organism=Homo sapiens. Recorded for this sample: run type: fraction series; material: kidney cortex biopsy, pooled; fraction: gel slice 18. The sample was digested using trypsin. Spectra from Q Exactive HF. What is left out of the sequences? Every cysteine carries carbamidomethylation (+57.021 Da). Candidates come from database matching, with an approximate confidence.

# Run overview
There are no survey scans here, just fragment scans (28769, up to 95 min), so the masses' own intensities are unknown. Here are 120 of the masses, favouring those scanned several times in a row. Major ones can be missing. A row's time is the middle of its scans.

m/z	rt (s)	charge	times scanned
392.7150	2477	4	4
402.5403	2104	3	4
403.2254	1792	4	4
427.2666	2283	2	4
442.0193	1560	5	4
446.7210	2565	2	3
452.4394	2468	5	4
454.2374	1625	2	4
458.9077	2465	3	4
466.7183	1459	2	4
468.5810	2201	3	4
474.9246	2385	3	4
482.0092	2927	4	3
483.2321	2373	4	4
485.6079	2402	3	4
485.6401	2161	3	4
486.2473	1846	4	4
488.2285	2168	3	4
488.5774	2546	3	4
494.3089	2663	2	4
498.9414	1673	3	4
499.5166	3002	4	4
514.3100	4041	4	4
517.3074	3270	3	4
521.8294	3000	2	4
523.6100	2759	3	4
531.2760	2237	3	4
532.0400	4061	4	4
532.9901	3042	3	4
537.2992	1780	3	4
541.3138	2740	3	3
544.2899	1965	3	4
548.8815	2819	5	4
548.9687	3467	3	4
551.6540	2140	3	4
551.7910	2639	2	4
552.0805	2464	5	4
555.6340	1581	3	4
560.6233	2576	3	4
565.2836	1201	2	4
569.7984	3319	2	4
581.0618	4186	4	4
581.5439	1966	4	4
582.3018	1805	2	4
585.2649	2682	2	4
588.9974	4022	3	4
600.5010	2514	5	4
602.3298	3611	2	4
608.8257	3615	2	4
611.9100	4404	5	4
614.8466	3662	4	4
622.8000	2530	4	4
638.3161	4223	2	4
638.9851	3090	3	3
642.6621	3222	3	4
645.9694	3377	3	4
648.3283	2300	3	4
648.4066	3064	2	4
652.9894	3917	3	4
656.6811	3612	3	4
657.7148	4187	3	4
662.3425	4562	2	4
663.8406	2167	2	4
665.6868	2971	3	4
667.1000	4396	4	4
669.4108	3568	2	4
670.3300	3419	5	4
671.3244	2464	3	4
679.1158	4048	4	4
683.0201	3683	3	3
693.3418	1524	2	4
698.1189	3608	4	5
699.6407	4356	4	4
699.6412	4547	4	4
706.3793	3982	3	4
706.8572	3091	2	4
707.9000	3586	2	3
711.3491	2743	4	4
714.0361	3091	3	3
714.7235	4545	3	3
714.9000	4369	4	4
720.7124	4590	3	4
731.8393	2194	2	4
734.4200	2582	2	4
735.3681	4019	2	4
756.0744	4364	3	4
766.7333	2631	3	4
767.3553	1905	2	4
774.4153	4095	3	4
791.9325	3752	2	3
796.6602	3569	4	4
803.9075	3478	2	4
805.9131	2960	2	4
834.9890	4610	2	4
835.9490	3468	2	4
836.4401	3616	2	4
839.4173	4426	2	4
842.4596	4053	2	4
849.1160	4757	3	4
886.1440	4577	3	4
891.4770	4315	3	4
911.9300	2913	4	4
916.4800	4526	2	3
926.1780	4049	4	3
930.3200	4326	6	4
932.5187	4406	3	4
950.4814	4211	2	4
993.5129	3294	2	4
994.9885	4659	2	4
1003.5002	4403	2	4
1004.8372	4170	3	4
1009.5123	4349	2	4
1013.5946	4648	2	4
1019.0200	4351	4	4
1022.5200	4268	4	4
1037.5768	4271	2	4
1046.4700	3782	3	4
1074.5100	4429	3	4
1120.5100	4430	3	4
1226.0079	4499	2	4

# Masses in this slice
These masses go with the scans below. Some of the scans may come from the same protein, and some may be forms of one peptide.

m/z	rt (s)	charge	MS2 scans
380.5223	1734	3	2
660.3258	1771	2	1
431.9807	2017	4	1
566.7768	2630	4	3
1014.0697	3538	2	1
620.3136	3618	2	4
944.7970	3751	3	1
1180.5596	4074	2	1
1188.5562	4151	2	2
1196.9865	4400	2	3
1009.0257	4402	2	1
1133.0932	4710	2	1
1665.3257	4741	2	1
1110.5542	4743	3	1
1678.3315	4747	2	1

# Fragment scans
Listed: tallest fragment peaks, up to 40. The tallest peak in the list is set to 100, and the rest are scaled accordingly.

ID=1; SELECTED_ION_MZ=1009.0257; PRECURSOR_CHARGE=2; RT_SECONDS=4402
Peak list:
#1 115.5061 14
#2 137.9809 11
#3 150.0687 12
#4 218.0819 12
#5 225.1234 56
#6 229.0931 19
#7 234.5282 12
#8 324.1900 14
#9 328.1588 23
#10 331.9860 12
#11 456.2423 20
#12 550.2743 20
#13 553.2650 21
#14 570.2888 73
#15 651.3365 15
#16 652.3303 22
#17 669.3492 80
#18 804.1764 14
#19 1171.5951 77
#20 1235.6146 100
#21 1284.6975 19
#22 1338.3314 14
Possible identities: {"(ac)-ISVNNVLPVFDNLM(ox)QQK": 0.35}
Fragment annotation: [(550.2743, "y4"), (1235.6146, "y10"), (456.2423, "b4"), (570.2888, "b5"), (669.3492, "b6"), (1284.6975, "y11-64"), (225.1234, "b2-18"), (324.1900, "b3-18"), (553.2650, "b5-17"), (651.3365, "b6-18"), (652.3303, "b6-17"), (229.0931, "internal-NN")]

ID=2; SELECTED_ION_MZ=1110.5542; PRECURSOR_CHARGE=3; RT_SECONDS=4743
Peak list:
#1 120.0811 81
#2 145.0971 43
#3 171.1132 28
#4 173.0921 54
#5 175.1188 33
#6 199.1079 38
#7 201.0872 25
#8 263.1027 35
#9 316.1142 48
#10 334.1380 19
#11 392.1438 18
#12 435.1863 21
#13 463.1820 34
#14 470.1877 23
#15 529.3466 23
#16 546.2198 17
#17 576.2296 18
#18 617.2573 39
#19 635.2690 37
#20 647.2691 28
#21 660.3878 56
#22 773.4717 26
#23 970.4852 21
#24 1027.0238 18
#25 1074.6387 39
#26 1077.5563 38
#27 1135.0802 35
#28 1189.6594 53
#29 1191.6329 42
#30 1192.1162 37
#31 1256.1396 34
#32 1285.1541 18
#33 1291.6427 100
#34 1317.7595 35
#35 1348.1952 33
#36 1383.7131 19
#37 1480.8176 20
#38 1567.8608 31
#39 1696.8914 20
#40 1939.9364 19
Possible identities: {"TAFDEAIAELDTLNEESYKDSTLIMQLLR": 0.99}
Fragment annotation: [(175.1188, "y1"), (529.3466, "y4"), (660.3878, "y5"), (773.4717, "y6"), (1074.6387, "y9"), (1189.6594, "y10"), (1317.7595, "y11"), (1480.8176, "y12"), (1567.8608, "y13"), (1696.8914, "y14"), (970.4852, "y16(2+)"), (1027.0238, "y17(2+)"), (1077.5563, "y18(2+)"), (1135.0802, "y19(2+)"), (1191.6329, "y20(2+)"), (1256.1396, "y21(2+)"), (1291.6427, "y22(2+)"), (1348.1952, "y23(2+)"), (1383.7131, "y24(2+)"), (173.0921, "b2"), (435.1863, "b4"), (635.2690, "b6"), (546.2198, "b5-18"), (617.2573, "b6-18"), (145.0971, "a2"), (201.0872, "internal-EA"), (263.1027, "internal-FD"), (316.1142, "internal-DEA"), (334.1380, "internal-AFD"), (392.1438, "internal-FDE"), (463.1820, "internal-AFDE"), (120.0811, "immonium F")]

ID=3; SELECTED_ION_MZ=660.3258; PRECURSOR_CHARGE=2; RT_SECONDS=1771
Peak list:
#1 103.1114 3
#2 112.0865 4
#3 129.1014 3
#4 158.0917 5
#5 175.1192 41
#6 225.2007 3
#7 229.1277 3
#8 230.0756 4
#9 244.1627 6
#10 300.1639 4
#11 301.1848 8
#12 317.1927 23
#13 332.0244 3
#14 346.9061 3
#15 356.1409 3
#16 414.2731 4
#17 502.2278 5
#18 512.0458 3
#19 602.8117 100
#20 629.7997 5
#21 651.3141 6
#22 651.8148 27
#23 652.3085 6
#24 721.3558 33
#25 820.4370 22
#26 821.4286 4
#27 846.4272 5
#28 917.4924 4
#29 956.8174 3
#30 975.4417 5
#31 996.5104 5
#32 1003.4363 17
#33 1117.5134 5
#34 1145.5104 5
Possible identities: {"DNNRVGFAEAAR": 0.98}
Fragment annotation: [(175.1192, "y1"), (317.1927, "y3"), (721.3558, "y7"), (820.4370, "y8"), (602.8117, "y11(2+)"), (230.0756, "b2"), (502.2278, "b9(2+)"), (158.0917, "y1-17"), (229.1277, "y2-17"), (300.1639, "y3-17"), (651.3141, "parent-18(2+)"), (651.8148, "parent-17(2+)"), (112.0865, "immonium R-17")]

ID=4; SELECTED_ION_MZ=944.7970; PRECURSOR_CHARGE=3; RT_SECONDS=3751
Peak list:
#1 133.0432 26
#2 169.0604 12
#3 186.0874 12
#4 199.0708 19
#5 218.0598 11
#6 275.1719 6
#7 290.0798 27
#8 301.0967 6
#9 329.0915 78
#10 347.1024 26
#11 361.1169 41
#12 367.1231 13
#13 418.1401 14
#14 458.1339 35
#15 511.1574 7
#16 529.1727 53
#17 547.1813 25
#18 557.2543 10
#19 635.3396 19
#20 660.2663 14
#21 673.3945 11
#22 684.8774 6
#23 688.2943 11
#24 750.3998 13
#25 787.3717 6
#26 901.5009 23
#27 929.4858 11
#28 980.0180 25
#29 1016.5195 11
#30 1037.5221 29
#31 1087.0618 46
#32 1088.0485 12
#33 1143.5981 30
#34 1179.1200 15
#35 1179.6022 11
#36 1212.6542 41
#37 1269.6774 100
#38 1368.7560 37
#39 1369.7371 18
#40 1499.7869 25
Possible identities: {"EGCEAIVDTGTSLMVGPVDEVRELQK": 0.99}
Fragment annotation: [(275.1719, "y2"), (673.3945, "y5"), (901.5009, "y7"), (1016.5195, "y8"), (1212.6542, "y10"), (1269.6774, "y11"), (635.3396, "y11(2+)"), (1368.7560, "y12"), (684.8774, "y12(2+)"), (1499.7869, "y13"), (750.3998, "y13(2+)"), (929.4858, "y17(2+)"), (980.0180, "y18(2+)"), (1037.5221, "y19(2+)"), (1087.0618, "y20(2+)"), (1143.5981, "y21(2+)"), (1179.1200, "y22(2+)"), (347.1024, "b3"), (547.1813, "b5"), (660.2663, "b6"), (169.0604, "b2-18"), (329.0915, "b3-18"), (458.1339, "b4-18"), (529.1727, "b5-18"), (218.0598, "internal-GC"), (290.0798, "internal-CE"), (361.1169, "internal-CEA"), (418.1401, "internal-GCEA"), (133.0432, "immonium C(cam)")]

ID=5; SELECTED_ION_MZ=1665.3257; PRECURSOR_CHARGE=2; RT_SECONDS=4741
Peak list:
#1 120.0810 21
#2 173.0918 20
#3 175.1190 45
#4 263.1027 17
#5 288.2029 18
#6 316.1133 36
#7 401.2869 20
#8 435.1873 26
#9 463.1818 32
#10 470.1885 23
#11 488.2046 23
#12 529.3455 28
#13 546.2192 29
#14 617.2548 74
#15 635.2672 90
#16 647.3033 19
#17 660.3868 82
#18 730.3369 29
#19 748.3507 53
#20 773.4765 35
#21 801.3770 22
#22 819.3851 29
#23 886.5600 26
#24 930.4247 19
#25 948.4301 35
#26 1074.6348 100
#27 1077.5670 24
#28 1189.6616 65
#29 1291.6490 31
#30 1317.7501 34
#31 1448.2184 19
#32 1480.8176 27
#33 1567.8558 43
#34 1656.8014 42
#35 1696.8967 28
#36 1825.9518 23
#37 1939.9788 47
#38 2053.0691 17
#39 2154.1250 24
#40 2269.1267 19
The same neutral mass as scan 2, at another charge and at about the same time. Recurring here: that scan's y9, y10, y11, y12, y13, y14, y18(2+) and y22(2+).
Possible identities: {"TAFDEAIAELDTLNEESYKDSTLIMQLLR": 0.99}
Fragment annotation: [(175.1190, "y1"), (288.2029, "y2"), (401.2869, "y3"), (529.3455, "y4"), (660.3868, "y5"), (773.4765, "y6"), (886.5600, "y7"), (1074.6348, "y9"), (1189.6616, "y10"), (1317.7501, "y11"), (1480.8176, "y12"), (1567.8558, "y13"), (1696.8967, "y14"), (1825.9518, "y15"), (1939.9788, "y16"), (2053.0691, "y17"), (2154.1250, "y18"), (1077.5670, "y18(2+)"), (2269.1267, "y19"), (1291.6490, "y22(2+)"), (173.0918, "b2"), (435.1873, "b4"), (635.2672, "b6"), (748.3507, "b7"), (819.3851, "b8"), (948.4301, "b9"), (546.2192, "b5-18"), (617.2548, "b6-18"), (730.3369, "b7-18"), (801.3770, "b8-18"), (930.4247, "b9-18"), (1656.8014, "parent-17(2+)"), (263.1027, "internal-FD"), (316.1133, "internal-DEA"), (463.1818, "internal-AFDE"), (120.0810, "immonium F")]

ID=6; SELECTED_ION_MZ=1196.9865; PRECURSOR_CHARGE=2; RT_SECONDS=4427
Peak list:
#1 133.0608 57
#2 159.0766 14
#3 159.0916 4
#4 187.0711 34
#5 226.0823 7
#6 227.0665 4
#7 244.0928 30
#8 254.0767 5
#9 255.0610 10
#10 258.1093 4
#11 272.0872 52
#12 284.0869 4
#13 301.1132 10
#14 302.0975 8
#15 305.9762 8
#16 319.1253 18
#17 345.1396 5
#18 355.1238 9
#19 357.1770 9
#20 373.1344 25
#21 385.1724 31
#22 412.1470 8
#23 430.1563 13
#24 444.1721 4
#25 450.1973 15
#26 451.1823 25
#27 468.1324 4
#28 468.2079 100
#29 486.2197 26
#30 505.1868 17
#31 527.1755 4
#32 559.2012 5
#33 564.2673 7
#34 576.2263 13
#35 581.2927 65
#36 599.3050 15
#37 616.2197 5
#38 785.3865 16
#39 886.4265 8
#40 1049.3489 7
Possible identities: {"(ac)-DNLTLWTSENQGDEGDAGEGEN": 0.90}
Fragment annotation: [(133.0608, "y1"), (319.1253, "y3"), (505.1868, "y5"), (576.2263, "y6"), (272.0872, "b2"), (385.1724, "b3"), (486.2197, "b4"), (599.3050, "b5"), (785.3865, "b6"), (886.4265, "b7"), (301.1132, "y3-18"), (302.0975, "y3-17"), (430.1563, "y4-18"), (559.2012, "y6-17"), (254.0767, "b2-18"), (255.0610, "b2-17"), (468.2079, "b4-18"), (581.2927, "b5-18"), (244.0928, "a2"), (357.1770, "a3"), (159.0766, "internal-EG-28"), (187.0711, "internal-EG"), (258.1093, "internal-AGE"), (373.1344, "internal-EGDA"), (159.0916, "immonium W")]

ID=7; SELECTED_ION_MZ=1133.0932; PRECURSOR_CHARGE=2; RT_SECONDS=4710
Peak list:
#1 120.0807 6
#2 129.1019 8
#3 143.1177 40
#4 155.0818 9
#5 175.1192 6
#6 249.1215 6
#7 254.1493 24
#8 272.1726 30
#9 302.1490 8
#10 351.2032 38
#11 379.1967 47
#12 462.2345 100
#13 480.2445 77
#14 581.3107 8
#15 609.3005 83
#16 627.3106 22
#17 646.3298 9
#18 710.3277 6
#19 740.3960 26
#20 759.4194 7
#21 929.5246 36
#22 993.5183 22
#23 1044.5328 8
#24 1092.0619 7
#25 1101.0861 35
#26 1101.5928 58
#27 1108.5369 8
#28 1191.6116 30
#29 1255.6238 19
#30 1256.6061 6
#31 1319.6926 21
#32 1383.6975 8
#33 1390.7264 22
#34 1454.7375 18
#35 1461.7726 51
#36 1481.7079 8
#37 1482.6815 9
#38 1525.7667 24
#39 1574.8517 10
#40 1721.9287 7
Possible identities: {"(pyro)-QPGITFIAAKFDGILGM(ox)AYPR": 0.99}
Fragment annotation: [(175.1192, "y1"), (272.1726, "y2"), (710.3277, "y6"), (993.5183, "y9"), (1108.5369, "y10"), (1255.6238, "y11"), (1383.6975, "y12"), (1454.7375, "y13"), (1525.7667, "y14"), (379.1967, "b4"), (480.2445, "b5"), (627.3106, "b6"), (740.3960, "b7"), (646.3298, "y6-64"), (929.5246, "y9-64"), (1191.6116, "y11-64"), (1461.7726, "y14-64"), (1721.9287, "y16-64"), (462.2345, "b5-18"), (609.3005, "b6-18"), (351.2032, "a4"), (1101.0861, "parent-64(2+)"), (155.0818, "internal-PG"), (249.1215, "internal-TF"), (120.0807, "immonium F"), (1101.5928, "parent-64(2+) isotope")]

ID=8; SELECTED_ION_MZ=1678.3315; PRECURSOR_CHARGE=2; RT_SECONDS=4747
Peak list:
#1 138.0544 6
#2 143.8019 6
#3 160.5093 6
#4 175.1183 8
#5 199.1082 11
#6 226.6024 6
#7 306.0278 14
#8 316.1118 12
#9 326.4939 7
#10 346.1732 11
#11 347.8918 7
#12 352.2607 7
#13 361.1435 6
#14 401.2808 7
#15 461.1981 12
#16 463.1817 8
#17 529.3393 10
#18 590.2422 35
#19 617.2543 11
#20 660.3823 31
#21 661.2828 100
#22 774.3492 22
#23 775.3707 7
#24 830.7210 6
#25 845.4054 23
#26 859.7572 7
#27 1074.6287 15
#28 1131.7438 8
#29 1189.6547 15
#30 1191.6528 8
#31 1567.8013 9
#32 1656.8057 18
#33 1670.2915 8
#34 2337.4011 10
Possible identities: {"(+26)-TAFDEAIAELDTLNEESYKDSTLIMQLLR": 0.40}
Fragment annotation: [(175.1183, "y1"), (401.2808, "y3"), (529.3393, "y4"), (660.3823, "y5"), (1074.6287, "y9"), (1189.6547, "y10"), (199.1082, "b2"), (346.1732, "b3"), (461.1981, "b4"), (590.2422, "b5"), (661.2828, "b6"), (774.3492, "b7"), (845.4054, "b8"), (316.1118, "internal-DEA"), (463.1817, "internal-AFDE")]

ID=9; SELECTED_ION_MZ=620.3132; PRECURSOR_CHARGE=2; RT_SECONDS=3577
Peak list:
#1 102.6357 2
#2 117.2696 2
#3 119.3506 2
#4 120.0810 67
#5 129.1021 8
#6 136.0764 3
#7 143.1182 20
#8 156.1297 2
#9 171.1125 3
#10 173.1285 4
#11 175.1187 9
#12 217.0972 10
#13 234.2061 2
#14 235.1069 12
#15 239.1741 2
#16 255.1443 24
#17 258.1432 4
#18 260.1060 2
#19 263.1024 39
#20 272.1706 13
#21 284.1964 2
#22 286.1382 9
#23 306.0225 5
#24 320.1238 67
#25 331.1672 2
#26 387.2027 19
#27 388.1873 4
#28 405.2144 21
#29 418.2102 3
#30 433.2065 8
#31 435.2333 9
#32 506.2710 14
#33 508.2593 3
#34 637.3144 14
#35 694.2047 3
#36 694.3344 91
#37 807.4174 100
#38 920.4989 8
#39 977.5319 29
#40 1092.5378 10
Possible identities: {"FDGILGMAYPR": 0.99}
Fragment annotation: [(175.1187, "y1"), (272.1706, "y2"), (435.2333, "y3"), (506.2710, "y4"), (637.3144, "y5"), (694.3344, "y6"), (807.4174, "y7"), (920.4989, "y8"), (977.5319, "y9"), (1092.5378, "y10"), (263.1024, "b2"), (320.1238, "b3"), (433.2065, "b4"), (255.1443, "y2-17"), (418.2102, "y3-17"), (235.1069, "a2"), (405.2144, "a4"), (143.1182, "internal-GI-28"), (171.1125, "internal-GI"), (260.1060, "internal-GMA"), (284.1964, "internal-GIL"), (286.1382, "internal-DGI"), (120.0810, "immonium F"), (136.0764, "immonium Y")]

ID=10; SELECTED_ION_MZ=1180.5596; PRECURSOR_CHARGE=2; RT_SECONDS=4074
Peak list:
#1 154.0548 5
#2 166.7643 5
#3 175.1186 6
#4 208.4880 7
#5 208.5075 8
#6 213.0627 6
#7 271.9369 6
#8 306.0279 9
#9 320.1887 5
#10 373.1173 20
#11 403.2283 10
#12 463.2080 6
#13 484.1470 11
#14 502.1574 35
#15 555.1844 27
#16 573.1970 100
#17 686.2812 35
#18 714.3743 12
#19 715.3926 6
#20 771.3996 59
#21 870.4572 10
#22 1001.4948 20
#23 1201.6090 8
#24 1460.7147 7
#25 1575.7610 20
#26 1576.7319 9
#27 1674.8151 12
Possible identities: {"(+26)-EGCEAIVDTGTSLMVGPVDEVR": 0.90}
Fragment annotation: [(175.1186, "y1"), (403.2283, "y3"), (714.3743, "y6"), (771.3996, "y7"), (870.4572, "y8"), (1001.4948, "y9"), (1201.6090, "y11"), (1460.7147, "y14"), (1575.7610, "y15"), (1674.8151, "y16"), (373.1173, "b3"), (502.1574, "b4"), (573.1970, "b5"), (686.2812, "b6"), (484.1470, "b4-18"), (555.1844, "b5-18")]

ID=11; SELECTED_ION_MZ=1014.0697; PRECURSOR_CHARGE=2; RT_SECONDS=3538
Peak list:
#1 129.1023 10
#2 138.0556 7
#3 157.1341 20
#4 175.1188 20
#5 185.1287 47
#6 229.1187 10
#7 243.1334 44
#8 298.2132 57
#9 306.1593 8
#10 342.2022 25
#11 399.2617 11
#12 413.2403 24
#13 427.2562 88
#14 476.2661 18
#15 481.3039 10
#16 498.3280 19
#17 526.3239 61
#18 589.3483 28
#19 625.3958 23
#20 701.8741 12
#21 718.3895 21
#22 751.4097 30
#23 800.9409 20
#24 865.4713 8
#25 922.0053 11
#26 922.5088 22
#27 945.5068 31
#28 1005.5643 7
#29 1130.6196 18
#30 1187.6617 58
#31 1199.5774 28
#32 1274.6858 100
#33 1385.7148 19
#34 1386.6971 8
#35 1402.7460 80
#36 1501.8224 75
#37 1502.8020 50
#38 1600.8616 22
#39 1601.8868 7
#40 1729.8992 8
Possible identities: {"ALLEVVQSGGKNIELAVMR": 0.99}
Fragment annotation: [(175.1188, "y1"), (306.1593, "y2"), (476.2661, "y4"), (589.3483, "y5"), (718.3895, "y6"), (945.5068, "y8"), (1130.6196, "y10"), (1187.6617, "y11"), (1274.6858, "y12"), (1402.7460, "y13"), (701.8741, "y13(2+)"), (1501.8224, "y14"), (751.4097, "y14(2+)"), (1600.8616, "y15"), (800.9409, "y15(2+)"), (1729.8992, "y16"), (865.4713, "y16(2+)"), (922.0053, "y17(2+)"), (185.1287, "b2"), (298.2132, "b3"), (427.2562, "b4"), (526.3239, "b5"), (625.3958, "b6"), (1385.7148, "y13-17"), (157.1341, "a2"), (399.2617, "a4"), (498.3280, "a5"), (1005.5643, "parent-17(2+)"), (229.1187, "internal-EV"), (243.1334, "internal-LE"), (342.2022, "internal-LEV"), (413.2403, "internal-ELAV"), (922.5088, "y17(2+) isotope")]

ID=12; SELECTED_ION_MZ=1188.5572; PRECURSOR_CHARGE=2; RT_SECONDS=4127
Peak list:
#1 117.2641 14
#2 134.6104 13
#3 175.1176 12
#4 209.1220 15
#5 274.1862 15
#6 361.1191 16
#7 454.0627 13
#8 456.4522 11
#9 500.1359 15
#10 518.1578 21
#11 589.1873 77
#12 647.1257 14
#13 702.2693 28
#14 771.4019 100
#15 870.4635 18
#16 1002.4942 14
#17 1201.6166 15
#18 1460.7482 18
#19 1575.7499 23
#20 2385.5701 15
Possible identities: {"(ac)-EGCEAIVDTGTSLMVGPVDEVR": 0.40}
Fragment annotation: [(175.1176, "y1"), (274.1862, "y2"), (771.4019, "y7"), (870.4635, "y8"), (1201.6166, "y11"), (1460.7482, "y14"), (1575.7499, "y15"), (518.1578, "b4"), (589.1873, "b5"), (702.2693, "b6"), (500.1359, "b4-18"), (361.1191, "a3")]

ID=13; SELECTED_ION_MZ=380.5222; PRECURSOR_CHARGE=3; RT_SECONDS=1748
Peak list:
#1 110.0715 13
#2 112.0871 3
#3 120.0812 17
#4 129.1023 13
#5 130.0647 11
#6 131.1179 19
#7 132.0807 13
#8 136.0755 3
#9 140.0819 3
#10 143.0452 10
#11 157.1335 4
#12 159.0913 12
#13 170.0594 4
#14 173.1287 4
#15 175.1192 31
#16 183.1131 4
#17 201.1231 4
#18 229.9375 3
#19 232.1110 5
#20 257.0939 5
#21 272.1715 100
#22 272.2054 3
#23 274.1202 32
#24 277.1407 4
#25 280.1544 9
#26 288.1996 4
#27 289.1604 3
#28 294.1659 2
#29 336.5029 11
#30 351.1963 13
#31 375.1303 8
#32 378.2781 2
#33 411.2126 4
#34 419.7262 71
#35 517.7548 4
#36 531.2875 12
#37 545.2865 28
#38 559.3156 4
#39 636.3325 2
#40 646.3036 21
Possible identities: {"DWHRPCLR": 0.99}
Fragment annotation: [(175.1192, "y1"), (288.1996, "y2"), (545.2865, "y4"), (351.1963, "y5(2+)"), (419.7262, "y6(2+)"), (280.1544, "y6(3+)"), (411.2126, "y6-17(2+)"), (274.1202, "a2"), (110.0715, "immonium H"), (112.0871, "immonium R-17"), (159.0913, "immonium W")]

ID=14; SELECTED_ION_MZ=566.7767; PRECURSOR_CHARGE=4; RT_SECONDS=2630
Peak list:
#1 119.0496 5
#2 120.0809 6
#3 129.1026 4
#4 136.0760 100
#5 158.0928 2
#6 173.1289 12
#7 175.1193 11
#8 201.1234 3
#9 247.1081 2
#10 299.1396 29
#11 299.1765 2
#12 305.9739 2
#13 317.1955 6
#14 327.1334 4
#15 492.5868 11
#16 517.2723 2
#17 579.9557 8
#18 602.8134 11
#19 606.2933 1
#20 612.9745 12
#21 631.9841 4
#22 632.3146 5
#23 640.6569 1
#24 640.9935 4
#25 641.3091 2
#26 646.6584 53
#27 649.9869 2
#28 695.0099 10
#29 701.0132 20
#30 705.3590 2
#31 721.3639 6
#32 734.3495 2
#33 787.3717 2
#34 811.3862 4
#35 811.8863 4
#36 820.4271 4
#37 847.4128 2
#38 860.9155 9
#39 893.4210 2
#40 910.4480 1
Against scan 3, this peptide measures about 944.44 Da heavier. Recurring here: that scan's y1, y3, y7, y8 and y11(2+).
Possible identities: {"YYTVFDRDNNRVGFAEAAR": 0.99}
Fragment annotation: [(175.1193, "y1"), (317.1955, "y3"), (517.2723, "y5"), (721.3639, "y7"), (820.4271, "y8"), (602.8134, "y11(2+)"), (492.5868, "y13(3+)"), (579.9557, "y15(3+)"), (612.9745, "y16(3+)"), (646.6584, "y17(3+)"), (701.0132, "y18(3+)"), (327.1334, "b2"), (158.0928, "y1-17"), (787.3717, "y14-17(2+)"), (860.9155, "y15-17(2+)"), (910.4480, "y16-17(2+)"), (299.1396, "a2"), (173.1289, "internal-TV-28"), (201.1234, "internal-TV"), (120.0809, "immonium F"), (136.0760, "immonium Y")]

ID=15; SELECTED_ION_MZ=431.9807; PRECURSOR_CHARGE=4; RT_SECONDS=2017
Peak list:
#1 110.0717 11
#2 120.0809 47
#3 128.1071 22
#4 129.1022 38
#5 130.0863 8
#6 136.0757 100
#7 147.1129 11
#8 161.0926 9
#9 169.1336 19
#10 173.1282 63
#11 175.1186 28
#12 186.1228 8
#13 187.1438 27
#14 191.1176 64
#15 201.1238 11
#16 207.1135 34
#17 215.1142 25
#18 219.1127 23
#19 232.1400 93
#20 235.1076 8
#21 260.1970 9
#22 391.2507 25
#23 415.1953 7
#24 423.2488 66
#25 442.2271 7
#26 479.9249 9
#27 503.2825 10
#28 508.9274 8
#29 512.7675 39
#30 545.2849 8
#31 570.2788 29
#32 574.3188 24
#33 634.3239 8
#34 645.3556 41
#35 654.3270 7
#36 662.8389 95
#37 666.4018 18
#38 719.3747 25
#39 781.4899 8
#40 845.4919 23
Possible identities: {"VTSLGKDWHRPCLR": 0.99}
Fragment annotation: [(175.1186, "y1"), (545.2849, "y4"), (570.2788, "y8(2+)"), (634.3239, "y9(2+)"), (662.8389, "y10(2+)"), (442.2271, "y10(3+)"), (719.3747, "y11(2+)"), (479.9249, "y11(3+)"), (508.9274, "y12(3+)"), (201.1238, "b2"), (512.7675, "b9(2+)"), (654.3270, "y10-17(2+)"), (173.1282, "a2"), (110.0717, "immonium H")]

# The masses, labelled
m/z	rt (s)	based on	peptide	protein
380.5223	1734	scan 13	DWHRPCLR	CRIP2
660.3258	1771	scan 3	DNNRVGFAEAAR	CTSD
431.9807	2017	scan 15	VTSLGKDWHRPCLR	CRIP2
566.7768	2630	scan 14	YYTVFDRDNNRVGFAEAAR	CTSD
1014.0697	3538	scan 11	ALLEVVQSGGKNIELAVMR	PSMA7
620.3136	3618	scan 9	FDGILGMAYPR	CTSD
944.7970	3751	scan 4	EGCEAIVDTGTSLMVGPVDEVRELQK	CTSD
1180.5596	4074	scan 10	(+26)-EGCEAIVDTGTSLMVGPVDEVR	CTSD
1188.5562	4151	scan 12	(ac)-EGCEAIVDTGTSLMVGPVDEVR (only a guess)	CTSD, if the peptide is right
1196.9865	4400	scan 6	(ac)-DNLTLWTSENQGDEGDAGEGEN	YWHAB
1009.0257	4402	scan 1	(ac)-ISVNNVLPVFDNLM(ox)QQK (only a guess)	CTSD, if the peptide is right
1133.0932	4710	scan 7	(pyro)-QPGITFIAAKFDGILGM(ox)AYPR	CTSD
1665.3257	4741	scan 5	TAFDEAIAELDTLNEESYKDSTLIMQLLR	YWHAB
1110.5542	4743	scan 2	TAFDEAIAELDTLNEESYKDSTLIMQLLR	YWHAB
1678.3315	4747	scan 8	(+26)-TAFDEAIAELDTLNEESYKDSTLIMQLLR (only a guess)	YWHAB, if the peptide is right

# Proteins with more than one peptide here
- Scans 2, 5 and 6: 2 peptides of 14-3-3 protein beta/alpha (YWHAB, P31946). These scans cover residues 196-246 of its 246 residues. Scan 8 may belong here too.
- Scans 3, 4, 7, 9, 10 and 14: 6 peptides of Cathepsin D (CTSD, P07339). These scans cover residues 185-205, 288-313 and 393-411 of its 412 residues. Scans 1 and 12 may belong here too.
- Scans 13 and 15: 2 peptides of Cysteine-rich protein 2 (CRIP2, P52943). These scans cover residues 139-152 of its 208 residues.